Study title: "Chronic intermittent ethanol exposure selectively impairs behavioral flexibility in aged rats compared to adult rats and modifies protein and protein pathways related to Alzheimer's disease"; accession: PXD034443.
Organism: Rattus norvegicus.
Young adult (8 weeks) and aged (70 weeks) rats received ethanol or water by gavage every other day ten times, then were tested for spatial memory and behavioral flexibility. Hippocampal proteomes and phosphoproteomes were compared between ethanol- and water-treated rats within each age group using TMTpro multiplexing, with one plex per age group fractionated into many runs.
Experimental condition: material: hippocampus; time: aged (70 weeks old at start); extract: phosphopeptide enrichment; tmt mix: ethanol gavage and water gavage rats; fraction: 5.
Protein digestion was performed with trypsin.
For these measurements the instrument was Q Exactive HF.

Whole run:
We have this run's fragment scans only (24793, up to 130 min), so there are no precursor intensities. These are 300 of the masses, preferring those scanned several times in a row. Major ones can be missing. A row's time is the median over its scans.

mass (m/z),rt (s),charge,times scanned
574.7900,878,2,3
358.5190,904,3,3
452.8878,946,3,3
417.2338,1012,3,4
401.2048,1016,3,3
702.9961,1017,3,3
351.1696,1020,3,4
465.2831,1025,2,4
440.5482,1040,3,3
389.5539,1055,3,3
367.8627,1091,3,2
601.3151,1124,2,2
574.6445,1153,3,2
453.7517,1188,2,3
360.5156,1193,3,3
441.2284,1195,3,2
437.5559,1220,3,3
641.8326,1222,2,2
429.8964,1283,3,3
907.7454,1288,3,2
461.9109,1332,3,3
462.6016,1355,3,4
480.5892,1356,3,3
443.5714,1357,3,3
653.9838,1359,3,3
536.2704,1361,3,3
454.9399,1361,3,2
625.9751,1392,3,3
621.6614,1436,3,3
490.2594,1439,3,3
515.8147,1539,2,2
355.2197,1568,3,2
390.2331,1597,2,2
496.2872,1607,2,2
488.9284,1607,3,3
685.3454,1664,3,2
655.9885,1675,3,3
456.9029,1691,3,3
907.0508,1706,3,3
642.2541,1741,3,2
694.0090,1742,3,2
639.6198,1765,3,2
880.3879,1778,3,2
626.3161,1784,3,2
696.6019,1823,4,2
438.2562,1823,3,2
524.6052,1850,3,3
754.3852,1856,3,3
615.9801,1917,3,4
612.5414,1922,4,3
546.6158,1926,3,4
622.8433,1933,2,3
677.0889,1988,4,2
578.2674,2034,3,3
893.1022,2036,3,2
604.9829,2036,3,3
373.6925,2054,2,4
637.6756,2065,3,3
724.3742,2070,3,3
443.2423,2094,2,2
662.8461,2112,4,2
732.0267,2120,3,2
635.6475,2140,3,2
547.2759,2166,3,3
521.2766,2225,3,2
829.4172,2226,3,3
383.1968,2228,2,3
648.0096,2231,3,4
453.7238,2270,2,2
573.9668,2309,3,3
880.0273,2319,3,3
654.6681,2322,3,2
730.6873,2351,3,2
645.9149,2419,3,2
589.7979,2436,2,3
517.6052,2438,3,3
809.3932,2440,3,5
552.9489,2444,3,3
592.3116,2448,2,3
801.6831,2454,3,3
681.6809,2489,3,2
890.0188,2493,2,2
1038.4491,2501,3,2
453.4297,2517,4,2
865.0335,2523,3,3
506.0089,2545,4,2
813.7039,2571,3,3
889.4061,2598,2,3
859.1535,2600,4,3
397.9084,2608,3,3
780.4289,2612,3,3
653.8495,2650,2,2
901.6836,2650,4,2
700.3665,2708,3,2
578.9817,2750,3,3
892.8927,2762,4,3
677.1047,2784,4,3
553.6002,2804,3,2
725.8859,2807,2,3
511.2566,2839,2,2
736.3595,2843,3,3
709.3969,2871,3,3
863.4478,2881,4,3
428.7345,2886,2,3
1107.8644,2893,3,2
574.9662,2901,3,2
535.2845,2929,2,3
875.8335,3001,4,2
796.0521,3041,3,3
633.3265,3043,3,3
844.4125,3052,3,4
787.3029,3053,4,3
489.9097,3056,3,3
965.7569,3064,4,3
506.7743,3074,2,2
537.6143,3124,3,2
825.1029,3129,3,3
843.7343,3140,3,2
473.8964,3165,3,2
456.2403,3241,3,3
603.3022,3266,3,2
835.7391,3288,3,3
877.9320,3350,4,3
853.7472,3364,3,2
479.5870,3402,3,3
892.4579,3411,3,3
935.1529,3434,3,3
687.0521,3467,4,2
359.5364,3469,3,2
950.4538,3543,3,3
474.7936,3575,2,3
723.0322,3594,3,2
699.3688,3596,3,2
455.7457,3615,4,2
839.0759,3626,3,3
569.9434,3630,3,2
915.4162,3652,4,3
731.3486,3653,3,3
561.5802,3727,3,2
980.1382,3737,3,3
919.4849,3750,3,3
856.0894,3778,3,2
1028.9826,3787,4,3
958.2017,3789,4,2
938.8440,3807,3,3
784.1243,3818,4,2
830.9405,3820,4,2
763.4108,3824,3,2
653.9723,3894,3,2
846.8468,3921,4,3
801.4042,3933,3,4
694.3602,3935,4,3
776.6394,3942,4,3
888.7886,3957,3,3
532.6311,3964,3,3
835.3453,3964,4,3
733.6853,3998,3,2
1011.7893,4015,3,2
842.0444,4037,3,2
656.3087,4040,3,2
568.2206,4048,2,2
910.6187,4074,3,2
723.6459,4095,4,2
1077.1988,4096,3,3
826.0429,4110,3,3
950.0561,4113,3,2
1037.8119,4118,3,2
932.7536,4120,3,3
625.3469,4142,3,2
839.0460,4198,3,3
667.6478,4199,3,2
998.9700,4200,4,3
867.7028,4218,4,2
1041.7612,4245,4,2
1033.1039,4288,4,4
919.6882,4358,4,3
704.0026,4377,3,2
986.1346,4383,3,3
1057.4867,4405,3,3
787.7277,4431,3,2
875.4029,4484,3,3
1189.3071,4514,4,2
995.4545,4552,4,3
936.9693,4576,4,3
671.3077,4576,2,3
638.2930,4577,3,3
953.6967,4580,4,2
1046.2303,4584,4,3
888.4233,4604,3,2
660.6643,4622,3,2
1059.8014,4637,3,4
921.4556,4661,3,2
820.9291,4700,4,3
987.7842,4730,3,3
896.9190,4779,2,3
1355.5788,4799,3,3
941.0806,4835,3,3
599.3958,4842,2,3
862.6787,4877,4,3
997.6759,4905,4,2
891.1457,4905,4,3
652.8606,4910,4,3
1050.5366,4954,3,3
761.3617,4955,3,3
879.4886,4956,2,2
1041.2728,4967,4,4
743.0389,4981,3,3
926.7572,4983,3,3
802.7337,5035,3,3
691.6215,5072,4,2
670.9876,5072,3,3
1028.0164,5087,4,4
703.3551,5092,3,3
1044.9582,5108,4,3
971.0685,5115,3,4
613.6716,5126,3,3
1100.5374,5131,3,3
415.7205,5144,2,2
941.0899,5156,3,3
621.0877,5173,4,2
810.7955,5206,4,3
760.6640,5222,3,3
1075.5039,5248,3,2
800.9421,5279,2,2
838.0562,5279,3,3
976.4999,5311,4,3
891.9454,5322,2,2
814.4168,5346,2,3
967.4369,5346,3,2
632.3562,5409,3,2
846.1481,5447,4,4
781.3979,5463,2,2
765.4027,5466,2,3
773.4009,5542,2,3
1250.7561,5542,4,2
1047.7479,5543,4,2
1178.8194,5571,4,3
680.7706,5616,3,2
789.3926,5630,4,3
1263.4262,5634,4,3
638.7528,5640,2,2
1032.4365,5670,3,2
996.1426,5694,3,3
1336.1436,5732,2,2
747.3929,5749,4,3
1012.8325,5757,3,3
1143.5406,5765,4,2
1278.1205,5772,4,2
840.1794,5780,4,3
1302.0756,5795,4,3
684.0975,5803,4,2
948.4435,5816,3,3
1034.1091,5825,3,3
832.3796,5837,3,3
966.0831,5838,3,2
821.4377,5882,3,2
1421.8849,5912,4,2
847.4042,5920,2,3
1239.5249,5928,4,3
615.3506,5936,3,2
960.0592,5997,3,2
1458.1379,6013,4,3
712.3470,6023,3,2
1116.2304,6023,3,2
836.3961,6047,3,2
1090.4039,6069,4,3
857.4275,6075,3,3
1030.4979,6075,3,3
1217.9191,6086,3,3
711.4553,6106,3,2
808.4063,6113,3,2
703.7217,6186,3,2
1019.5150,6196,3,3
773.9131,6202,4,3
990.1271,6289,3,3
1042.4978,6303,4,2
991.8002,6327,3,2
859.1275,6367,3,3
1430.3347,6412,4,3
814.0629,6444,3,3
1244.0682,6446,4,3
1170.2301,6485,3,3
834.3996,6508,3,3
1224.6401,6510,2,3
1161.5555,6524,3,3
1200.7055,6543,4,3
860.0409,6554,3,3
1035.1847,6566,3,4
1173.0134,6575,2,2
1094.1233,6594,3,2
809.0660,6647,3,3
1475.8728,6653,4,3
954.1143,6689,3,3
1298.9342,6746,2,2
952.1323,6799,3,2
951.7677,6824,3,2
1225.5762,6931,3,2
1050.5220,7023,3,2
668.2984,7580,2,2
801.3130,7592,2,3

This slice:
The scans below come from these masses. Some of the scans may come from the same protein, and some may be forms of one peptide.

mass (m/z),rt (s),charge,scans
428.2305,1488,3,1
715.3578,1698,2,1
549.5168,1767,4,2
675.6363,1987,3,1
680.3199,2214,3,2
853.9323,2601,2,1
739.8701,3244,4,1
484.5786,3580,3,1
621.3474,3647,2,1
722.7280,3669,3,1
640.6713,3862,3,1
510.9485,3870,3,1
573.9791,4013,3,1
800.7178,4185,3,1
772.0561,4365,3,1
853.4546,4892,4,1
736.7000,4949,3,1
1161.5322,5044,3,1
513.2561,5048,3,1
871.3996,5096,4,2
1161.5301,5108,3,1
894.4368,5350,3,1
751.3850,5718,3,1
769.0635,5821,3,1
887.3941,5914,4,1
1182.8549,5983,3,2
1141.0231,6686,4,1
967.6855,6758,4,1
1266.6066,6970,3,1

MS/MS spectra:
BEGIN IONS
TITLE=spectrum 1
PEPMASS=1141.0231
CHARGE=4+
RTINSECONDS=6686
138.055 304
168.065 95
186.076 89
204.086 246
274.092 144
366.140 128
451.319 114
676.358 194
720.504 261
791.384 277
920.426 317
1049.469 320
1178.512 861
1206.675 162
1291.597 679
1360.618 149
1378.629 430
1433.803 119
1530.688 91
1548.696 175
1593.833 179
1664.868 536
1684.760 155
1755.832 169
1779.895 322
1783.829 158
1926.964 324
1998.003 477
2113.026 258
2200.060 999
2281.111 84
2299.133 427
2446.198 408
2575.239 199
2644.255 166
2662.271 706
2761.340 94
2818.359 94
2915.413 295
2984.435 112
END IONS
Top hit: [TMTpro]-NQEDEEEISTS[Phospho]PGVSEFVSDAFDAC[Carbamidomethyl]NLNQEDLRK[TMTpro]
ID confidence: 90%
Other candidates: nothing close
Labelled peaks: 451.319 y1 | 720.504 y3 | 1206.675 y7 | 1433.803 y9 | 1593.833 y10 | 1664.868 y11 | 1779.895 y12 | 1926.964 y13 | 1998.003 y14 | 2113.026 y15 | 2200.060 y16 | 2299.133 y17 | 2446.198 y18 | 2575.239 y19 | 2662.271 y20 | 2761.340 y21 | 2818.359 y22 | 2915.413 y23 | 676.358 b3 | 791.384 b4 | 920.426 b5 | 1049.469 b6 | 1178.512 b7 | 1291.597 b8 | 1378.629 b9 | 2281.111 y17-H2O | 2644.255 y20-H2O | 2984.435 y24-H3PO4 | 1360.618 b9-H2O | 1548.696 b11-H3PO4

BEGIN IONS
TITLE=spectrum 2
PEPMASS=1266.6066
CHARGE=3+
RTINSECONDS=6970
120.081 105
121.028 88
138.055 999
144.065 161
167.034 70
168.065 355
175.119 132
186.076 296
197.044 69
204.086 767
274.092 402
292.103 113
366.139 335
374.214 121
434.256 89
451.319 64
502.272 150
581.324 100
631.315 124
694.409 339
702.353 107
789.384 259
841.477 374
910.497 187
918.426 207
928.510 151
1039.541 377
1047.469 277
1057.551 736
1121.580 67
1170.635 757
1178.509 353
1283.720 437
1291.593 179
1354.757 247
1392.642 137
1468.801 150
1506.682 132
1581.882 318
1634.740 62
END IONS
Top hit: [TMTpro]-EFIFSELLANLYSC[Carbamidomethyl]GDQNTLMEESAEQAQR
ID confidence: 99%
Other candidates: nothing close
Labelled peaks: 175.119 y1 | 374.214 y3 | 502.272 y4 | 631.315 y5 | 702.353 y6 | 789.384 y7 | 918.426 y8 | 1047.469 y9 | 1178.509 y10 | 1291.593 y11 | 1392.642 y12 | 1506.682 y13 | 1634.740 y14 | 434.256 b1 | 581.324 b2 | 694.409 b3 | 841.477 b4 | 928.510 b5 | 1057.551 b6 | 1170.635 b7 | 1283.720 b8 | 1354.757 b9 | 1468.801 b10 | 1581.882 b11 | 910.497 b5-H2O | 1039.541 b6-H2O | 120.081 Imm-F

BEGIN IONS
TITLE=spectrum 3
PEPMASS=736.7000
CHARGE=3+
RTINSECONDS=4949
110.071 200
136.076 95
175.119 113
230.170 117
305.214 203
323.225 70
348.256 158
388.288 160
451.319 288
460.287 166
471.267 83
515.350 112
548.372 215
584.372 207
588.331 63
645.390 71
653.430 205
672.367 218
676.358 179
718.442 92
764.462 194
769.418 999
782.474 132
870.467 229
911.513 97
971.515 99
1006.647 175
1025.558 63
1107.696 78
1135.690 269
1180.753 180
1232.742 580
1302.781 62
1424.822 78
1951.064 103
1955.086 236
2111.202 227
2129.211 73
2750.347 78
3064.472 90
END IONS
Top hit: [TMTpro]-PIS[Phospho]PTENNTTPPDALTR
ID confidence: 95%
Other candidates: nothing close
Labelled peaks: 175.119 y1 | 460.287 y4 | 672.367 y6 | 769.418 y7 | 870.467 y8 | 971.515 y9 | 515.350 b2 | 584.372 b3-H3PO4 | 782.474 b5-H3PO4 | 911.513 b6-H3PO4 | 1025.558 b7-H3PO4 | 305.214 intact tag

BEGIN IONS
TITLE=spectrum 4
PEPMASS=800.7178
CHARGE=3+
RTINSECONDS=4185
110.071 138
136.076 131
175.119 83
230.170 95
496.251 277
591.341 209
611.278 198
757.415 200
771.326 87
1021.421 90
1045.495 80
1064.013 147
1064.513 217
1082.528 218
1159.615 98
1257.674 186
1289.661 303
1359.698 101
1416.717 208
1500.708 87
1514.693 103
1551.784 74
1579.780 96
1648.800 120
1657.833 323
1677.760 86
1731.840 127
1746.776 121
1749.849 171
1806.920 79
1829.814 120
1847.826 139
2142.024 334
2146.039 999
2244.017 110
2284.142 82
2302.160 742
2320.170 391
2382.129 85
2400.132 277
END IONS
Top hit: not identified

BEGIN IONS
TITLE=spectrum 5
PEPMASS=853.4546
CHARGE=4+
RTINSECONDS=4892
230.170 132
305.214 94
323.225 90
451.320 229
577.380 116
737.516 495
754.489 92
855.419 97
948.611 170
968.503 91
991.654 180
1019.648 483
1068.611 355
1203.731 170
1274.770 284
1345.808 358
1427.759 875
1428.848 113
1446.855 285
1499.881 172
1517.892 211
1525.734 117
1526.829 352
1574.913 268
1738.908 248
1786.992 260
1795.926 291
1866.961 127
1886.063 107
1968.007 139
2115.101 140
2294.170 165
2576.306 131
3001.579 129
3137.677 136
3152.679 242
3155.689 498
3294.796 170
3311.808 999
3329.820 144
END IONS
Top hit: [TMTpro]-K[TMTpro]PNAPSAATAGPDVPFN[Deamidated]S[Phospho]TGSFK[TMTpro]R
ID confidence: 90%
Other candidates: nothing close
Labelled peaks: 754.489 y3 | 1525.734 y10 | 737.516 b1 | 948.611 b3 | 1019.648 b4 | 1203.731 b6 | 1274.770 b7 | 1345.808 b8 | 1446.855 b9 | 1517.892 b10 | 1574.913 b11 | 1786.992 b13 | 1886.063 b14 | 1068.611 y7-H3PO4 | 1427.759 y10-H3PO4 | 1526.829 y11-H3PO4 | 1738.908 y13-H3PO4 | 1795.926 y14-H3PO4 | 1866.961 y15-H3PO4 | 1968.007 y16-H3PO4 | 2294.170 y20-H3PO4 | 2576.306 y23-H3PO4 | 1428.848 b9-H2O | 1499.881 b10-H2O | 991.654 a4 | 305.214 intact tag

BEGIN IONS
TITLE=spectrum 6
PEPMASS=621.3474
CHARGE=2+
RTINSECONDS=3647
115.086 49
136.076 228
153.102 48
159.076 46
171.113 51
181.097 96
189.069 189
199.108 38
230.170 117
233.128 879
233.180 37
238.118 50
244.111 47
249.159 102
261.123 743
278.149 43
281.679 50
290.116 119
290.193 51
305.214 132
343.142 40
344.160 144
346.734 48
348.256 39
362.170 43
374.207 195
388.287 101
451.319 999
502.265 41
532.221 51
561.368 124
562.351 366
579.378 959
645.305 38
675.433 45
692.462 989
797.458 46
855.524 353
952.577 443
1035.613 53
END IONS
Top hit: MGTPYLQK[TMTpro]
ID confidence: 99%
Other candidates: nothing close
Labelled peaks: 451.319 y1 | 579.378 y2 | 692.462 y3 | 855.524 y4 | 952.577 y5 | 189.069 b2 | 290.116 b3 | 561.368 y2-H2O | 562.351 y2-NH3 | 675.433 y3-NH3 | 1035.613 y6-H2O | 532.221 b5-H2O | 645.305 b6-H2O | 159.076 int(GT) | 171.113 int(TP-CO) | 181.097 int(TP-H2O) | 199.108 int(TP) | 233.128 int(PY-CO) | 261.123 int(PY) | 344.160 int(TPY-H2O) | 362.170 int(TPY) | 374.207 int(PYL) | 502.265 int(PYLQ) | 136.076 Imm-Y | 305.214 intact tag

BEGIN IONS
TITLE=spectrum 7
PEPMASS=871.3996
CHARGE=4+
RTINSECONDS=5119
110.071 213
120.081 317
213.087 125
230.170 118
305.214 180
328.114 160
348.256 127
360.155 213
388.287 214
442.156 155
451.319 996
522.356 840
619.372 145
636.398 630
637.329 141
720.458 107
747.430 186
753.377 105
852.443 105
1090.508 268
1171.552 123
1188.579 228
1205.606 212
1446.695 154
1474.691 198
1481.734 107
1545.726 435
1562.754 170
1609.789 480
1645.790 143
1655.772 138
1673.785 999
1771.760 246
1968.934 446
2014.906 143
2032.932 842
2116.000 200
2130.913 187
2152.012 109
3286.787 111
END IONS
Top hit: [TMTpro]-M[Oxidation]GQAGSTIS[Phospho]N[Deamidated]SHAQPFDFPDDNQNAK[TMTpro]
ID confidence: 85%
Other candidates: nothing close
Labelled peaks: 451.319 y1 | 522.356 y2 | 636.398 y3 | 1205.606 y8 | 637.329 b3 | 1771.760 b14 | 2130.913 b17 | 619.372 y3-NH3 | 747.430 y4-NH3 | 1188.579 y8-NH3 | 1474.691 b12-H3PO4 | 1545.726 b13-H3PO4 | 1673.785 b14-H3PO4 | 2032.932 b17-H3PO4 | 1090.508 b18-H3PO4^2 | 213.087 int(PD) | 328.114 int(PDD) | 360.155 int(PFD) | 442.156 int(PDDN) | 110.071 Imm-H | 120.081 Imm-F | 305.214 intact tag

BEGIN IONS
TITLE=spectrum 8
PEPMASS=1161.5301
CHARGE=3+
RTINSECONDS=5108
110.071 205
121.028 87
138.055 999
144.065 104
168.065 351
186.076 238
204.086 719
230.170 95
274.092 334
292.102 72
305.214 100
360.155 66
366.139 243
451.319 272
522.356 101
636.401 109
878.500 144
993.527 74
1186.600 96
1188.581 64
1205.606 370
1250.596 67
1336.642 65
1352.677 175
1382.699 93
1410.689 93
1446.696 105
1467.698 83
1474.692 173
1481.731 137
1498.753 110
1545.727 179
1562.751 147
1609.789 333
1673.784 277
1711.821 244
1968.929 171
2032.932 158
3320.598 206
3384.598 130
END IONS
The same neutral mass as scan 7, at another charge and at about the same time. Recurring here: scan 7's y1, y2, y3 and y8.
Top hit: [TMTpro]-M[Oxidation]GQAGSTIS[Phospho]N[Deamidated]SHAQPFDFPDDNQNAK[TMTpro]
ID confidence: 80%
Other candidates: [TMTpro]-M[Oxidation]GQ[Deamidated]AGSTIS[Phospho]NSHAQPFDFPDDNQNAK[TMTpro] (10%)
Labelled peaks (top candidate): 451.319 y1 | 522.356 y2 | 636.401 y3 | 878.500 y5 | 993.527 y6 | 1205.606 y8 | 1352.677 y9 | 1467.698 y10 | 1711.821 y12 | 1188.581 y8-NH3 | 1250.596 b10-H3PO4 | 1474.692 b12-H3PO4 | 1545.727 b13-H3PO4 | 1673.784 b14-H3PO4 | 2032.932 b17-H3PO4 | 360.155 int(PFD) | 110.071 Imm-H | 305.214 intact tag

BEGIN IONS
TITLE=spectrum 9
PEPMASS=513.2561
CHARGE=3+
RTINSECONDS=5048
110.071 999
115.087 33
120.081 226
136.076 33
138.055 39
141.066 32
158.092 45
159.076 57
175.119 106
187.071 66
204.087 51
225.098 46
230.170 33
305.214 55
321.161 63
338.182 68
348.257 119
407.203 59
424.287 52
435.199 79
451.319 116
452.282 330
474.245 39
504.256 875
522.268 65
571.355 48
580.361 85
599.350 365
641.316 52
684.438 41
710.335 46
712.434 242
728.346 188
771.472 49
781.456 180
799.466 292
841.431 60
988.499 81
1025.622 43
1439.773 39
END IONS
Top hit: [TMTpro]-FFLSHPS[Phospho]YR
ID confidence: 99%
Other candidates: nothing close
Labelled peaks: 175.119 y1 | 338.182 y2 | 452.282 b1 | 599.350 b2 | 712.434 b3 | 799.466 b4 | 158.092 y1-NH3 | 407.203 y3-H3PO4 | 504.256 y4-H3PO4 | 641.316 y5-H3PO4 | 728.346 y6-H3PO4 | 841.431 y7-H3PO4 | 988.499 y8-H3PO4 | 781.456 b4-H2O | 424.287 a1 | 571.355 a2 | 684.438 a3 | 771.472 a4 | 225.098 int(SH) | 110.071 Imm-H | 120.081 Imm-F | 136.076 Imm-Y | 305.214 intact tag

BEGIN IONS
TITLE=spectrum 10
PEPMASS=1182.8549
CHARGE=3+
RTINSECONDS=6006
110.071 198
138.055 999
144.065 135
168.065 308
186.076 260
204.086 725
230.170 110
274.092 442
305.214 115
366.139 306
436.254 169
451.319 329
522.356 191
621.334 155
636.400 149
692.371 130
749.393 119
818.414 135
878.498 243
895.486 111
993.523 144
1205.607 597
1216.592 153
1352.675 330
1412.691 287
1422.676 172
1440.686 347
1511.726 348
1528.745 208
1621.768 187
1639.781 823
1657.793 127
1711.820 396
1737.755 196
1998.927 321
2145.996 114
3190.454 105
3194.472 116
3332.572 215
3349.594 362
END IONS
Relative to scan 7, this peptide measures about 63.97 Da heavier. Shared peaks include that scan's y1, y2, y3 and y8.
Top hit: [TMTpro]-MGQAGST[Phospho]IS[Phospho]N[Deamidated]SHAQPFDFPDDNQNAK[TMTpro]
ID confidence: 60%
Other candidates: [TMTpro]-MGQAGST[Phospho]IS[Phospho]NSHAQ[Deamidated]PFDFPDDNQNAK[TMTpro] (20%)
Labelled peaks (top candidate): 451.319 y1 | 522.356 y2 | 636.400 y3 | 878.498 y5 | 993.523 y6 | 1205.607 y8 | 1352.675 y9 | 1711.820 y12 | 436.254 b1 | 621.334 b3 | 692.371 b4 | 749.393 b5 | 818.414 b6-H2O | 1737.755 b14-H3PO4 | 110.071 Imm-H | 305.214 intact tag

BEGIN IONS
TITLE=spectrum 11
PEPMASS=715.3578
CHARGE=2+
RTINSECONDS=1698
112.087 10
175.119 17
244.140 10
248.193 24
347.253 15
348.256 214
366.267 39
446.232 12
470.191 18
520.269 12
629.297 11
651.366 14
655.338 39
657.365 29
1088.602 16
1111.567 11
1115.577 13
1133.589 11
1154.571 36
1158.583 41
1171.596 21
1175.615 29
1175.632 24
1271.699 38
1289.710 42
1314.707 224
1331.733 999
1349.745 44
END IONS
Top hit: [TMTpro]-LREQGAES[Phospho]R
ID confidence: 90%
Other candidates: nothing close
Labelled peaks: 175.119 y1 | 1088.602 b7 | 244.140 y2-H3PO4 | 629.297 y6-H3PO4 | 112.087 Imm-R-NH3

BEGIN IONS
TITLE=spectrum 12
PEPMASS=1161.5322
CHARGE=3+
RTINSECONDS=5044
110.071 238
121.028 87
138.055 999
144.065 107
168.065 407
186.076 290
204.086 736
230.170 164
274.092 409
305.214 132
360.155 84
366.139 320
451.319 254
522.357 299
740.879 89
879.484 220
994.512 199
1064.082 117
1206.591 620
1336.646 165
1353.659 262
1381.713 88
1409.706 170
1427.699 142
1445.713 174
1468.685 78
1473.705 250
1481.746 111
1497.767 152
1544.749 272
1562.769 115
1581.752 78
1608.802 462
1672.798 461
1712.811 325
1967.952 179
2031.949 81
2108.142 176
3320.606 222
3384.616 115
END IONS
Top hit: [TMTpro]-M[Oxidation]GQAGSTIS[Phospho]NSHAQPFDFPDDNQN[Deamidated]AK[TMTpro]
ID confidence: 55%
Other candidates: [TMTpro]-M[Oxidation]GQAGSTIS[Phospho]NSHAQPFDFPDDN[Deamidated]QNAK[TMTpro] (20%); [TMTpro]-M[Oxidation]GQAGSTIS[Phospho]NSHAQPFDFPDDNQ[Deamidated]NAK[TMTpro] (15%)
Labelled peaks (top candidate): 451.319 y1 | 522.357 y2 | 879.484 y5 | 994.512 y6 | 1206.591 y8 | 1353.659 y9 | 1468.685 y10 | 1712.811 y12 | 1336.646 b11-H3PO4 | 1473.705 b12-H3PO4 | 1544.749 b13-H3PO4 | 1672.798 b14-H3PO4 | 2031.949 b17-H3PO4 | 360.155 int(PFD) | 110.071 Imm-H | 305.214 intact tag

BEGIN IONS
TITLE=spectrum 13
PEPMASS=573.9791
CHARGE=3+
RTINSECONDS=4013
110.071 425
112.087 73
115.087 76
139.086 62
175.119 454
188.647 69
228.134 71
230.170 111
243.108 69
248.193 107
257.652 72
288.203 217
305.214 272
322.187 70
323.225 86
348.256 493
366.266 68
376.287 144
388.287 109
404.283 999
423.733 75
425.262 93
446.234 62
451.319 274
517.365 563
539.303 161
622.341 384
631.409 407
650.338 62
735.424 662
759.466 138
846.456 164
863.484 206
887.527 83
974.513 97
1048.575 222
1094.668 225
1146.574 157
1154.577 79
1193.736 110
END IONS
Top hit: [TMTpro]-VLNQQLT[Phospho]NHIR
ID confidence: 99%
Other candidates: nothing close
Labelled peaks: 175.119 y1 | 288.203 y2 | 425.262 y3 | 539.303 y4 | 404.283 b1 | 517.365 b2 | 631.409 b3 | 759.466 b4 | 887.527 b5 | 622.341 y5-H3PO4 | 735.424 y6-H3PO4 | 863.484 y7-H3PO4 | 376.287 a1 | 228.134 int(LN) | 243.108 int(NQ) | 110.071 Imm-H | 112.087 Imm-R-NH3 | 305.214 intact tag

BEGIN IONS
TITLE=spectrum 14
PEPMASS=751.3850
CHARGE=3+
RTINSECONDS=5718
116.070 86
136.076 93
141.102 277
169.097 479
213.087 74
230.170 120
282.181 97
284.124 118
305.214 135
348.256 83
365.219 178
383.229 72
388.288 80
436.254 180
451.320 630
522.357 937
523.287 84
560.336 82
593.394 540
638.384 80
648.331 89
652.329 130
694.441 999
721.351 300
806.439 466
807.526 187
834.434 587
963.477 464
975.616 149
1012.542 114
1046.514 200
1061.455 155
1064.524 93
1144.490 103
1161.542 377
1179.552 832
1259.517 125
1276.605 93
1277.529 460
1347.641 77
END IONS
Top hit: [TMTpro]-MSES[Phospho]LETDPAITAAK[TMTpro]
ID confidence: 99%
Other candidates: nothing close
Labelled peaks: 451.320 y1 | 522.357 y2 | 593.394 y3 | 694.441 y4 | 807.526 y5 | 975.616 y7 | 436.254 b1 | 523.287 b2 | 652.329 b3 | 1061.455 b6 | 1277.529 b8 | 721.351 b4-H3PO4 | 834.434 b5-H3PO4 | 963.477 b6-H3PO4 | 1064.524 b7-H3PO4 | 1144.490 b7-H2O | 1179.552 b8-H3PO4 | 1259.517 b8-H2O | 1276.605 b9-H3PO4 | 1347.641 b10-H3PO4 | 141.102 int(PA-CO) | 169.097 int(PA) | 213.087 int(DP) | 282.181 int(PAI) | 284.124 int(DPA) | 383.229 int(PAIT) | 305.214 intact tag

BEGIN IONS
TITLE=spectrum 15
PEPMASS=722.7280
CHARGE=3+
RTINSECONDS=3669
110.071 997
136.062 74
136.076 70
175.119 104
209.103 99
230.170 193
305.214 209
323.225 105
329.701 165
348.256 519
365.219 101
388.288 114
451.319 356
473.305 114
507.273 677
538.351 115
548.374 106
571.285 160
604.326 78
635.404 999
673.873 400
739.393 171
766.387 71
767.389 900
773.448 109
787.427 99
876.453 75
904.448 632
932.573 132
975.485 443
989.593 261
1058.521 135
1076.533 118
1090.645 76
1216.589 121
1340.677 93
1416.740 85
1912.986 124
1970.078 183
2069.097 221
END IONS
Top hit: [TMTpro]-SDPYHATTGPLSPSK[TMTpro]
ID confidence: 99%
Other candidates: nothing close
Labelled peaks: 451.319 y1 | 538.351 y2 | 635.404 y3 | 932.573 y6 | 989.593 y7 | 1090.645 y8 | 507.273 b2 | 604.326 b3 | 767.389 b4 | 904.448 b5 | 975.485 b6 | 1076.533 b7 | 766.387 b12^2 | 1058.521 b7-H2O | 1216.589 b9-H2O | 739.393 a4 | 876.453 a5 | 209.103 int(HA) | 110.071 Imm-H | 136.076 Imm-Y | 305.214 intact tag

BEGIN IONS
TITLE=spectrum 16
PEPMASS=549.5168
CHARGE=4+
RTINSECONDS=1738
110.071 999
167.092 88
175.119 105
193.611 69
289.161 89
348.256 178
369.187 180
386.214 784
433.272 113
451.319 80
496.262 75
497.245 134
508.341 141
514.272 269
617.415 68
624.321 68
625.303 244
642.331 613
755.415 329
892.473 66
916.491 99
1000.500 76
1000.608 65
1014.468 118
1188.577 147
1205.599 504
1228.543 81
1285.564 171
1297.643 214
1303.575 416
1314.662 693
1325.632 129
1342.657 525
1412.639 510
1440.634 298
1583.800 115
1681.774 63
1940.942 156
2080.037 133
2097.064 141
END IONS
Top hit: [TMTpro]-RRDS[Phospho]DMTGHIQQPGGR
ID confidence: 98%
Other candidates: nothing close
Labelled peaks: 175.119 y1 | 289.161 y3 | 386.214 y4 | 193.611 y4^2 | 514.272 y5 | 642.331 y6 | 755.415 y7 | 892.473 y8 | 617.415 b2 | 1014.468 b5 | 1303.575 b8 | 1440.634 b9 | 1681.774 b11 | 369.187 y4-NH3 | 497.245 y5-NH3 | 625.303 y6-NH3 | 916.491 b5-H3PO4 | 1228.543 b7-H2O | 1205.599 b8-H3PO4 | 1285.564 b8-H2O | 1342.657 b9-H3PO4 | 1583.800 b11-H3PO4 | 1412.639 a9 | 110.071 Imm-H

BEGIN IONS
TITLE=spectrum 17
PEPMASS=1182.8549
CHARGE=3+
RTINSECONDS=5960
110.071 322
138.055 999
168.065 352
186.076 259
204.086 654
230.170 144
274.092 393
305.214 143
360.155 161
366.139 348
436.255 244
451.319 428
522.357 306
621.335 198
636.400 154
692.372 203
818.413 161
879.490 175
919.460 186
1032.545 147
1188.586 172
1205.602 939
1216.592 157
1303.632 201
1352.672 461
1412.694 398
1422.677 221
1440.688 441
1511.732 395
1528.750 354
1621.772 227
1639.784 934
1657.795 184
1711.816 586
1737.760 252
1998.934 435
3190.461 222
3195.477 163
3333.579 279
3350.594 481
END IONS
Against scan 7, the neutral mass is about 63.97 Da heavier. The peaks in common include scan 7's y1, y2, y3 and y8.
Top hit: [TMTpro]-MGQAGST[Phospho]IS[Phospho]N[Deamidated]SHAQPFDFPDDNQNAK[TMTpro]
ID confidence: 65%
Other candidates: [TMTpro]-MGQAGST[Phospho]IS[Phospho]NSHAQ[Deamidated]PFDFPDDNQNAK[TMTpro] (20%)
Labelled peaks (top candidate): 451.319 y1 | 522.357 y2 | 636.400 y3 | 1205.602 y8 | 1352.672 y9 | 1711.816 y12 | 436.255 b1 | 621.335 b3 | 692.372 b4 | 1188.586 y8-NH3 | 818.413 b6-H2O | 919.460 b7-H3PO4 | 1032.545 b8-H3PO4 | 1737.760 b14-H3PO4 | 360.155 int(PFD) | 110.071 Imm-H | 305.214 intact tag

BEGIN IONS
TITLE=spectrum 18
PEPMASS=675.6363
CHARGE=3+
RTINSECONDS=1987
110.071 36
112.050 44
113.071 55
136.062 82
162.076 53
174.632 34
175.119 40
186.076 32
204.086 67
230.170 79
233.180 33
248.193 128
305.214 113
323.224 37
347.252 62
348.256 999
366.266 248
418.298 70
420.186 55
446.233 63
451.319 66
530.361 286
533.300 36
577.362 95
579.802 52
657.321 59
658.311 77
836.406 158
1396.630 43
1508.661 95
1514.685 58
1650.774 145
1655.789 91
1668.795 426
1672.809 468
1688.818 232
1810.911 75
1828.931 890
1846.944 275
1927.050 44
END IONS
Top hit: [TMTpro]-NNS[Phospho]S[Phospho]C[Carbamidomethyl]RNYNK[TMTpro]
ID confidence: 70%
Other candidates: [TMTpro]-NNS[Phospho]SC[Carbamidomethyl]RNY[Phospho]NK[TMTpro] (10%); [TMTpro]-NNSS[Phospho]C[Carbamidomethyl]RNY[Phospho]NK[TMTpro] (10%)
The peaks do not settle the modification site.
Labelled peaks (top candidate): 451.319 y1 | 579.802 y6^2 | 533.300 b2 | 1508.661 y9-H3PO4 | 305.214 intact tag

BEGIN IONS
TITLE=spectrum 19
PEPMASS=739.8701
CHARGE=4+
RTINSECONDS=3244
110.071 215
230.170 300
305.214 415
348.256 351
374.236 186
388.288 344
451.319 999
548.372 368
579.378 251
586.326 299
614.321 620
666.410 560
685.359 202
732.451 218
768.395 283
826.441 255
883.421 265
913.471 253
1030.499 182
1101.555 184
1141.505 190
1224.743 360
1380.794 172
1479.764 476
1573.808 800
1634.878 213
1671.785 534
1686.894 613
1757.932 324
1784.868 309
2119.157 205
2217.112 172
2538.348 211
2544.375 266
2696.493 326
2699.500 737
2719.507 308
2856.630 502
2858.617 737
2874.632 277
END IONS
Top hit: [TMTpro]-DGHAT[Phospho]DEEK[TMTpro]LASTSC[Carbamidomethyl]SQK[TMTpro]
ID confidence: 99%
Other candidates: nothing close
Labelled peaks: 451.319 y1 | 579.378 y2 | 666.410 y3 | 826.441 y4 | 913.471 y5 | 1101.555 y7 | 614.321 b3 | 685.359 b4 | 1671.785 b9 | 1784.868 b10 | 768.395 b5-H3PO4 | 883.421 b6-H3PO4 | 1141.505 b8-H3PO4 | 1573.808 b9-H3PO4 | 1686.894 b10-H3PO4 | 1757.932 b11-H3PO4 | 586.326 a3 | 110.071 Imm-H | 305.214 intact tag

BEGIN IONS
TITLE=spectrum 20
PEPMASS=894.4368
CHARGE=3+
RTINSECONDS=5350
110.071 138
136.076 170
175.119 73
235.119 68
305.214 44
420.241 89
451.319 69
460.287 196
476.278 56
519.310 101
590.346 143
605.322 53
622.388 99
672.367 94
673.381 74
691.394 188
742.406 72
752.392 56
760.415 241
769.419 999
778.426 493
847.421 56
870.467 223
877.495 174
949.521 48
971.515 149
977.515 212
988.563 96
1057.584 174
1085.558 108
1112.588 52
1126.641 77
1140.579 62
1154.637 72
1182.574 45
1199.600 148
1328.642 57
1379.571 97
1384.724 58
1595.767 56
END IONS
Compared with scan 3, this peptide measures about 473.21 Da heavier. Shared peaks include that scan's y1, y4, y6, y7, y8 and y9. Moved by the same mass: that scan's b2 to 988.563 (b7 here).
Top hit: [TMTpro]-DVATSPIS[Phospho]PTENNTTPPDALTR
ID confidence: 95%
Other candidates: nothing close
Labelled peaks: 175.119 y1 | 460.287 y4 | 672.367 y6 | 769.419 y7 | 870.467 y8 | 971.515 y9 | 1085.558 y10 | 1199.600 y11 | 1328.642 y12 | 420.241 b1 | 519.310 b2 | 590.346 b3 | 691.394 b4 | 778.426 b5 | 988.563 b7 | 752.392 y7-NH3 | 1182.574 y11-NH3 | 1595.767 y15-H3PO4 | 673.381 b4-H2O | 760.415 b5-H2O | 1057.584 b8-H3PO4 | 1154.637 b9-H3PO4 | 1384.724 b11-H3PO4 | 305.214 intact tag

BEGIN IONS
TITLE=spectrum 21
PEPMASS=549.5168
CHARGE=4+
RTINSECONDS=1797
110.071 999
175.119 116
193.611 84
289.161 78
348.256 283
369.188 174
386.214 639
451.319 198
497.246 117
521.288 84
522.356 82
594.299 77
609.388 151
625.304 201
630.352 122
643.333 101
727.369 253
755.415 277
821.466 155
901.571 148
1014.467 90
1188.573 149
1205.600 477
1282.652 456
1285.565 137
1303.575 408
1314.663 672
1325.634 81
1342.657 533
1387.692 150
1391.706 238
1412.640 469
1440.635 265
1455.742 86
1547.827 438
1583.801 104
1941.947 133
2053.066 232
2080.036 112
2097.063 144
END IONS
The same precursor as scan 16. Recurring here: that scan's b5, b8, b9, y1, y3, y4, y4^2 and y7.
Top hit: [TMTpro]-RRDS[Phospho]DMTGHIQQPGGR
ID confidence: 95%
Other candidates: [TMTpro]-RRDSDMT[Phospho]GHIQQPGGR (5%)
The peaks do not settle the modification site.
Labelled peaks (top candidate): 175.119 y1 | 289.161 y3 | 386.214 y4 | 193.611 y4^2 | 755.415 y7 | 1014.467 b5 | 1303.575 b8 | 1440.635 b9 | 369.188 y4-NH3 | 497.246 y5-NH3 | 625.304 y6-NH3 | 1205.600 b8-H3PO4 | 1285.565 b8-H2O | 1342.657 b9-H3PO4 | 1455.742 b10-H3PO4 | 1583.801 b11-H3PO4 | 1412.640 a9 | 110.071 Imm-H

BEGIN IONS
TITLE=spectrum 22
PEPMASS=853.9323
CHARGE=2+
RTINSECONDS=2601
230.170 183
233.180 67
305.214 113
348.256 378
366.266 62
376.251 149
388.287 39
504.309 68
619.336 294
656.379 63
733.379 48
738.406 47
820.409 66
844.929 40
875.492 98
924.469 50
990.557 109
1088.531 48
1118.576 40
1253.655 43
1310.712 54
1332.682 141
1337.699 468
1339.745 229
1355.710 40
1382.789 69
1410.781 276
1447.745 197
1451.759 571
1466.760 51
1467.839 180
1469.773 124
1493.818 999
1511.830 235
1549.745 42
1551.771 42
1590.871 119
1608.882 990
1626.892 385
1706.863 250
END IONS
Top hit: not identified

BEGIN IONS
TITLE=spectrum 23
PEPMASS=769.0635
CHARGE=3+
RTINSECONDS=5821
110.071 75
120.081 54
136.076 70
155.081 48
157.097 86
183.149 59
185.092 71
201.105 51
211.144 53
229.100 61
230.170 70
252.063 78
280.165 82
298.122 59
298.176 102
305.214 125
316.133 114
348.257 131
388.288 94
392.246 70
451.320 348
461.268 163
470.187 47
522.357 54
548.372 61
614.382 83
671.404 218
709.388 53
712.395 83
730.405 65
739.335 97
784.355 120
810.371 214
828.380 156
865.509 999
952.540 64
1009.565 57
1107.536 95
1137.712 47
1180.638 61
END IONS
Top hit: [TMTpro]-SS[Phospho]PTAPLSPMSPPGYK[TMTpro]
ID confidence: 98%
Other candidates: nothing close
Labelled peaks: 451.320 y1 | 614.382 y2 | 671.404 y3 | 865.509 y5 | 952.540 y6 | 1180.638 y8 | 392.246 b1 | 828.380 b5 | 461.268 b2-H3PO4 | 739.335 b4-H2O | 730.405 b5-H3PO4 | 810.371 b5-H2O | 1107.536 b8-H2O | 155.081 int(PG) | 157.097 int(SP-CO) | 183.149 int(PL-CO) | 185.092 int(SP) | 201.105 int(PM-CO) | 211.144 int(PL) | 229.100 int(PM) | 280.165 int(PLS-H2O) | 298.122 int(SPM-H2O) | 298.176 int(PLS) | 316.133 int(SPM) | 136.076 Imm-Y | 305.214 intact tag

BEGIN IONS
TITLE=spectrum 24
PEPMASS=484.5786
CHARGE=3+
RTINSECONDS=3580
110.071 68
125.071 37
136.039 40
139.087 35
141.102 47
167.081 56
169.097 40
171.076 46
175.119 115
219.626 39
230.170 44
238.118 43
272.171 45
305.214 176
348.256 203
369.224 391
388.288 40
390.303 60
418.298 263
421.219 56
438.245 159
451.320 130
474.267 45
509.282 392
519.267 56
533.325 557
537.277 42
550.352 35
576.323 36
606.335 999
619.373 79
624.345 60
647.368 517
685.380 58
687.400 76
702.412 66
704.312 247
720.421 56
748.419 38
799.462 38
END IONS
Top hit: [TMTpro]-LDNTPAS[Phospho]PPR
ID confidence: 99%
Other candidates: nothing close
Labelled peaks: 175.119 y1 | 272.171 y2 | 369.224 y3 | 704.312 y6 | 418.298 b1 | 533.325 b2 | 647.368 b3 | 748.419 b4 | 438.245 y4-H3PO4 | 219.626 y4-H3PO4^2 | 509.282 y5-H3PO4 | 606.335 y6-H3PO4 | 390.303 a1 | 619.373 a3 | 720.421 a4 | 141.102 int(PA-CO) | 169.097 int(PA) | 305.214 intact tag

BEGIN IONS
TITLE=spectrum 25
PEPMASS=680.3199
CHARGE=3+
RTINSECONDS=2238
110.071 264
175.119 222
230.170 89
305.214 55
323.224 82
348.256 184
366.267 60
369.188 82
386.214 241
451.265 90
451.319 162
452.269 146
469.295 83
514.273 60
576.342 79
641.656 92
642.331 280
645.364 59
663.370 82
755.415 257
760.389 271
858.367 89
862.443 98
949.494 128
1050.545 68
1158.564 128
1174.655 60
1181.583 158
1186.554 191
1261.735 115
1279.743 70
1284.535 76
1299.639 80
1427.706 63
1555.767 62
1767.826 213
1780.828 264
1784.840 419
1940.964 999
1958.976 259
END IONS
Compared with scan 16, the neutral mass is about 156.10 Da lighter. Recurring here: that scan's y1, y4, y5, y6 and y7. Moved by the same mass: scan 16's b5 to 858.367 (b4 here), b9 to 1284.535 (b8 here).
Top hit: [TMTpro]-RDS[Phospho]DMTGHIQQPGGR
ID confidence: 99%
Other candidates: nothing close
Labelled peaks: 175.119 y1 | 386.214 y4 | 514.273 y5 | 642.331 y6 | 755.415 y7 | 949.494 y9 | 1050.545 y10 | 1181.583 y11 | 576.342 b2 | 858.367 b4 | 1284.535 b8 | 369.188 y4-NH3 | 645.364 b3-H3PO4 | 760.389 b4-H3PO4 | 1186.554 b8-H3PO4 | 1299.639 b9-H3PO4 | 1427.706 b10-H3PO4 | 1555.767 b11-H3PO4 | 110.071 Imm-H | 305.214 intact tag

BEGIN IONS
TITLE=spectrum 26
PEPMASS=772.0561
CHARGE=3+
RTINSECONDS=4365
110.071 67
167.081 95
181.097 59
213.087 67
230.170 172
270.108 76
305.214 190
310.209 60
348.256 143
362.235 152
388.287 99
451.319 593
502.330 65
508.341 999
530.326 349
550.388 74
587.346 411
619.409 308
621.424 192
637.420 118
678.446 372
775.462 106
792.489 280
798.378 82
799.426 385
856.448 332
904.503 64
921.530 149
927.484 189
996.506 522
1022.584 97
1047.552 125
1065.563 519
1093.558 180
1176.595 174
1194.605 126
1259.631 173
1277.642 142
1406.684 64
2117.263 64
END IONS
Top hit: [TMTpro]-GPAGPDGAS[Phospho]PTTENGLGK[TMTpro]
ID confidence: 99%
Other candidates: nothing close
Labelled peaks: 451.319 y1 | 508.341 y2 | 621.424 y3 | 678.446 y4 | 792.489 y5 | 921.530 y6 | 1022.584 y7 | 362.235 b1 | 530.326 b3 | 587.346 b4 | 799.426 b6 | 856.448 b7 | 927.484 b8 | 775.462 y5-NH3 | 904.503 y6-NH3 | 996.506 b9-H3PO4 | 1093.558 b10-H3PO4 | 1194.605 b11-H3PO4 | 502.330 a3 | 213.087 int(PD) | 270.108 int(GPD) | 305.214 intact tag

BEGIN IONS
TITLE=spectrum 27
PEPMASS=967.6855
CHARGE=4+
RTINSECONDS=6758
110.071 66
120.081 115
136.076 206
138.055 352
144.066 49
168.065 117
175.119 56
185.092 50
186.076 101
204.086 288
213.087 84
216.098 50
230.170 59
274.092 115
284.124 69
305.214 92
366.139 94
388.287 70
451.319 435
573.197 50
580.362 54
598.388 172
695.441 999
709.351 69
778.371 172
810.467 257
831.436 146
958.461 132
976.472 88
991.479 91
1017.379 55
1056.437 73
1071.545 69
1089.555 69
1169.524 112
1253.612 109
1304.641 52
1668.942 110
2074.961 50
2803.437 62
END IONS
Top hit: [TMTpro]-M[Oxidation]QES[Phospho]PTLSQQSYNFDPDAC[Carbamidomethyl]EESLDPFK[TMTpro]
ID confidence: 90%
Other candidates: nothing close
Labelled peaks: 451.319 y1 | 598.388 y2 | 695.441 y3 | 810.467 y4 | 1169.524 y17^2 | 709.351 b3 | 778.371 b4-H3PO4 | 976.472 b6-H3PO4 | 1056.437 b6-H2O | 1089.555 b7-H3PO4 | 1304.641 b9-H3PO4 | 185.092 int(DP-CO) | 213.087 int(DP) | 216.098 int(SQ) | 284.124 int(PDA) | 573.197 int(PDAC[Carbamidomethyl]E) | 120.081 Imm-F | 136.076 Imm-Y | 305.214 intact tag

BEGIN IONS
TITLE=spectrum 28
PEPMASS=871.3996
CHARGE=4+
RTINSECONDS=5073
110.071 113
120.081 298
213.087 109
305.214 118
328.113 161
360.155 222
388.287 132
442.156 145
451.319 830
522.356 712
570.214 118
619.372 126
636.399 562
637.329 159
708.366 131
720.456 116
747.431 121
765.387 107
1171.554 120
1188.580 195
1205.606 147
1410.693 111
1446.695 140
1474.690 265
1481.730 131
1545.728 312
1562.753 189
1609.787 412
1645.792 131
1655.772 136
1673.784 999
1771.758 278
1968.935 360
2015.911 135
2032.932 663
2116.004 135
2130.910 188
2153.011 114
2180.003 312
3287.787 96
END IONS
The same precursor as scan 7. Shared peaks include that scan's b3, b14, b17, y1, y2, y3 and y8.
Top hit: [TMTpro]-M[Oxidation]GQAGSTIS[Phospho]N[Deamidated]SHAQPFDFPDDNQNAK[TMTpro]
ID confidence: 90%
Other candidates: nothing close
Labelled peaks: 451.319 y1 | 522.356 y2 | 636.399 y3 | 1205.606 y8 | 637.329 b3 | 708.366 b4 | 765.387 b5 | 1771.758 b14 | 2130.910 b17 | 619.372 y3-NH3 | 747.431 y4-NH3 | 1188.580 y8-NH3 | 1474.690 b12-H3PO4 | 1545.728 b13-H3PO4 | 1673.784 b14-H3PO4 | 2032.932 b17-H3PO4 | 2180.003 b18-H3PO4 | 213.087 int(PD) | 328.113 int(PDD) | 360.155 int(PFD) | 442.156 int(PDDN) | 570.214 int(PDDNQ) | 110.071 Imm-H | 120.081 Imm-F | 305.214 intact tag

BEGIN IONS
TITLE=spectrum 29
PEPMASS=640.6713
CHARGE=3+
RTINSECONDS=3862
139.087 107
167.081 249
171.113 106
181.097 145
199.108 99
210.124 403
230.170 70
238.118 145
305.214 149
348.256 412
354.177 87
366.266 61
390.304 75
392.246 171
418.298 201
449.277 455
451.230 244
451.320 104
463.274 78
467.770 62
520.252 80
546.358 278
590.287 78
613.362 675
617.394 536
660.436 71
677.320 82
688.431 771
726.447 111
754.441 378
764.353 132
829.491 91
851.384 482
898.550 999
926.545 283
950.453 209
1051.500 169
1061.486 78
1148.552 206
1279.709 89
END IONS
Top hit: [TMTpro]-SS[Dehydrated]TPLPTVSSSAENTR
ID confidence: 50%
Other candidates: [TMTpro]-SST[Dehydrated]PLPTVSSSAENTR (35%)
The peaks do not settle the modification site.
Labelled peaks (top candidate): 590.287 y5 | 677.320 y6 | 764.353 y7 | 851.384 y8 | 950.453 y9 | 1051.500 y10 | 1148.552 y11 | 392.246 b1 | 754.441 b5-H2O | 305.214 intact tag

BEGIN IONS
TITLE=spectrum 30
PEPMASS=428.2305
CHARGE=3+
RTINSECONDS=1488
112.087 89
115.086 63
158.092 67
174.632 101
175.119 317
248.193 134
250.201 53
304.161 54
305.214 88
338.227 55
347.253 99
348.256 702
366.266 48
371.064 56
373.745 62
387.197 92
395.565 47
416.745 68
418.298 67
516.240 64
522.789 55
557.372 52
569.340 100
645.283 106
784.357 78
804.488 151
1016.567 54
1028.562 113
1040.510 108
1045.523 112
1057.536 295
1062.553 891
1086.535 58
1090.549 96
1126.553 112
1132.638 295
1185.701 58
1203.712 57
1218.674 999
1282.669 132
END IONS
Top hit: [TMTpro]-LREEM[Oxidation]ER
ID confidence: 90%
Other candidates: nothing close
Labelled peaks: 175.119 y1 | 304.161 y2 | 418.298 b1 | 416.745 b4^2 | 158.092 y1-NH3 | 387.197 y3-CH4SO | 516.240 y4-CH4SO | 645.283 y5-CH4SO | 557.372 b2-NH3 | 1090.549 b6-H2O | 1282.669 precursor | 112.087 Imm-R-NH3 | 305.214 intact tag

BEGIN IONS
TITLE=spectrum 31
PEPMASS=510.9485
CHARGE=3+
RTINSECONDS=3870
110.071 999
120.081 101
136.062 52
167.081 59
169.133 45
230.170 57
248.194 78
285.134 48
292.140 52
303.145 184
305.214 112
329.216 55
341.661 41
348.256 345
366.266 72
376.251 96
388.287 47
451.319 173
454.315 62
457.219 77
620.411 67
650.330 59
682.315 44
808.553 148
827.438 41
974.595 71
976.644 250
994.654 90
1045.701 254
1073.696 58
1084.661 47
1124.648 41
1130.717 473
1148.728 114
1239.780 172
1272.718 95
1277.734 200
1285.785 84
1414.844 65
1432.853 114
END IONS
Top hit: [TMTpro]-AK[TMTpro]VS[Phospho]PGHF
ID confidence: 99%
Other candidates: nothing close
Labelled peaks: 303.145 y2 | 457.219 y4 | 376.251 b1 | 808.553 b2 | 454.315 b3^2 | 285.134 y2-H2O | 976.644 b4-H3PO4 | 1073.696 b5-H3PO4 | 1130.717 b6-H3PO4 | 348.256 a1 | 292.140 int(PGH) | 110.071 Imm-H | 120.081 Imm-F | 305.214 intact tag

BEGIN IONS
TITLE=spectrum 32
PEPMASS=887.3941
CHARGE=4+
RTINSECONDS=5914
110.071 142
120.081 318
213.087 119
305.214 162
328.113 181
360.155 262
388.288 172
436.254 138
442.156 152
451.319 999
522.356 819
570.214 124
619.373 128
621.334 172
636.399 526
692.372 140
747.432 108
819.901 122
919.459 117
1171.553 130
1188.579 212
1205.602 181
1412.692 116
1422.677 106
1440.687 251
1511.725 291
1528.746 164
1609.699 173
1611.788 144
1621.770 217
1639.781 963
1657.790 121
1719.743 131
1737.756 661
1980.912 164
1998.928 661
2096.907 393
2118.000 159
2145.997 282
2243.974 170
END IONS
Against scan 7, this peptide measures about 63.98 Da heavier. Recurring here: scan 7's y1, y2, y3 and y8.
Top hit: [TMTpro]-MGQAGS[Phospho]TIS[Phospho]N[Deamidated]SHAQPFDFPDDNQNAK[TMTpro]
ID confidence: 80%
Other candidates: [TMTpro]-MGQAGS[Phospho]TIS[Phospho]NSHAQ[Deamidated]PFDFPDDNQNAK[TMTpro] (5%)
Labelled peaks (top candidate): 451.319 y1 | 522.356 y2 | 636.399 y3 | 1205.602 y8 | 436.254 b1 | 621.334 b3 | 692.372 b4 | 619.373 y3-NH3 | 747.432 y4-NH3 | 1188.579 y8-NH3 | 2118.000 y16-NH3 | 919.459 b7-H3PO4 | 1609.699 b13-H3PO4 | 1737.756 b14-H3PO4 | 2096.907 b17-H3PO4 | 2243.974 b18-H3PO4 | 213.087 int(PD) | 328.113 int(PDD) | 360.155 int(PFD) | 442.156 int(PDDN) | 570.214 int(PDDNQ) | 110.071 Imm-H | 120.081 Imm-F | 305.214 intact tag

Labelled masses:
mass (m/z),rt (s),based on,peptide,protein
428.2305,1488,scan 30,[TMTpro]-LREEM[Oxidation]ER,Dnm1
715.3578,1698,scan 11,[TMTpro]-LREQGAES[Phospho]R,Tmpo
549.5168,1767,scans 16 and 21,[TMTpro]-RRDS[Phospho]DMTGHIQQPGGR,Slc7a10
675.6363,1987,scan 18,[TMTpro]-NNS[Phospho]S[Phospho]C[Carbamidomethyl]RNYNK[TMTpro] (site uncertain),Gja1
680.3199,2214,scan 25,[TMTpro]-RDS[Phospho]DMTGHIQQPGGR,Slc7a10
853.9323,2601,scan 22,unlabelled,-
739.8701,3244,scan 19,[TMTpro]-DGHAT[Phospho]DEEK[TMTpro]LASTSC[Carbamidomethyl]SQK[TMTpro],a variant or close relative of Tacc2
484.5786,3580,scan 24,[TMTpro]-LDNTPAS[Phospho]PPR,Tacc2
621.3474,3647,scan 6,MGTPYLQK[TMTpro],Dnm1
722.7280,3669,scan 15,[TMTpro]-SDPYHATTGPLSPSK[TMTpro],Gja1
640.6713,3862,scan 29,[TMTpro]-SS[Dehydrated]TPLPTVSSSAENTR (site uncertain),Tmpo
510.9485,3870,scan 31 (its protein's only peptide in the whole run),[TMTpro]-AK[TMTpro]VS[Phospho]PGHF,Tmem177 (rests on one peptide)
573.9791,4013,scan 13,[TMTpro]-VLNQQLT[Phospho]NHIR,Dnm1 (or a close relative)
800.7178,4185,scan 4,unlabelled,-
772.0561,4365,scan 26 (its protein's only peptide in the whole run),[TMTpro]-GPAGPDGAS[Phospho]PTTENGLGK[TMTpro],Adra2c (rests on one peptide)
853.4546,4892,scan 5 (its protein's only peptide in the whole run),[TMTpro]-K[TMTpro]PNAPSAATAGPDVPFN[Deamidated]S[Phospho]TGSFK[TMTpro]R,Ston2 (rests on one peptide)
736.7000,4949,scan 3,[TMTpro]-PIS[Phospho]PTENNTTPPDALTR,Pak1
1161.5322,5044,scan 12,[TMTpro]-M[Oxidation]GQAGSTIS[Phospho]NSHAQPFDFPDDNQN[Deamidated]AK[TMTpro] (uncertain),Gja1
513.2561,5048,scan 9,[TMTpro]-FFLSHPS[Phospho]YR,Dnm1
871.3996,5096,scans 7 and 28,[TMTpro]-M[Oxidation]GQAGSTIS[Phospho]N[Deamidated]SHAQPFDFPDDNQNAK[TMTpro],Gja1
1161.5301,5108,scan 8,[TMTpro]-M[Oxidation]GQAGSTIS[Phospho]N[Deamidated]SHAQPFDFPDDNQNAK[TMTpro] (uncertain),Gja1
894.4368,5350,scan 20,[TMTpro]-DVATSPIS[Phospho]PTENNTTPPDALTR,Pak1
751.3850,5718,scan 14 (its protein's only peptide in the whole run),[TMTpro]-MSES[Phospho]LETDPAITAAK[TMTpro],Rab3c (rests on one peptide)
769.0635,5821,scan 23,[TMTpro]-SS[Phospho]PTAPLSPMSPPGYK[TMTpro],Gja1
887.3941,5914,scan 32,[TMTpro]-MGQAGS[Phospho]TIS[Phospho]N[Deamidated]SHAQPFDFPDDNQNAK[TMTpro] (uncertain),Gja1
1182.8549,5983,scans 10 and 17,[TMTpro]-MGQAGST[Phospho]IS[Phospho]N[Deamidated]SHAQPFDFPDDNQNAK[TMTpro] (uncertain),"Gja1, if the peptide is right"
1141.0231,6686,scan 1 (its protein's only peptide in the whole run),[TMTpro]-NQEDEEEISTS[Phospho]PGVSEFVSDAFDAC[Carbamidomethyl]NLNQEDLRK[TMTpro],Syap1 (rests on one peptide)
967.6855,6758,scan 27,[TMTpro]-M[Oxidation]QES[Phospho]PTLSQQSYNFDPDAC[Carbamidomethyl]EESLDPFK[TMTpro],Tacc2
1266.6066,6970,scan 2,[TMTpro]-EFIFSELLANLYSC[Carbamidomethyl]GDQNTLMEESAEQAQR,Dnm1

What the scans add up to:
- Scans 2, 6, 9, 13 and 30: 5 peptides of Dynamin-1 (Dnm1, P21575). These scans cover residues 258-266, 272-290, 452-458 and 695-724 of its 864 residues. 1 of the peptides could also come from a close relative.
- Scans 3 and 20: 2 peptides of Serine/threonine-protein kinase PAK 1 (Pak1, P35465). These scans cover residues 215-236 of its 544 residues.
- Scans 7, 8, 12, 15, 18, 23, 28 and 32: 4 peptides of Gap junction alpha-1 protein (Gja1, P08050). These scans cover residues 244-258, 272-287, 294-303 and 320-345 of its 382 residues. Scans 10 and 17 may belong here too.
- Scans 11 and 29: 2 peptides of Lamina-associated polypeptide 2, isoform beta (Tmpo, Q62733). These scans cover residues 148-172 of its 452 residues.
- Scans 16, 21 and 25: 2 peptides of Solute carrier family 7 (Cationic amino acid transporter, y+ system), member 10, isoform CRA_a (Slc7a10, A6JAA4). These scans cover residues 2-17 of its 559 residues.
- Scans 19, 24 and 27: 3 peptides of Transforming, acidic coiled-coil containing protein 2 (Tacc2, A0A0G2K598) or of its close relatives.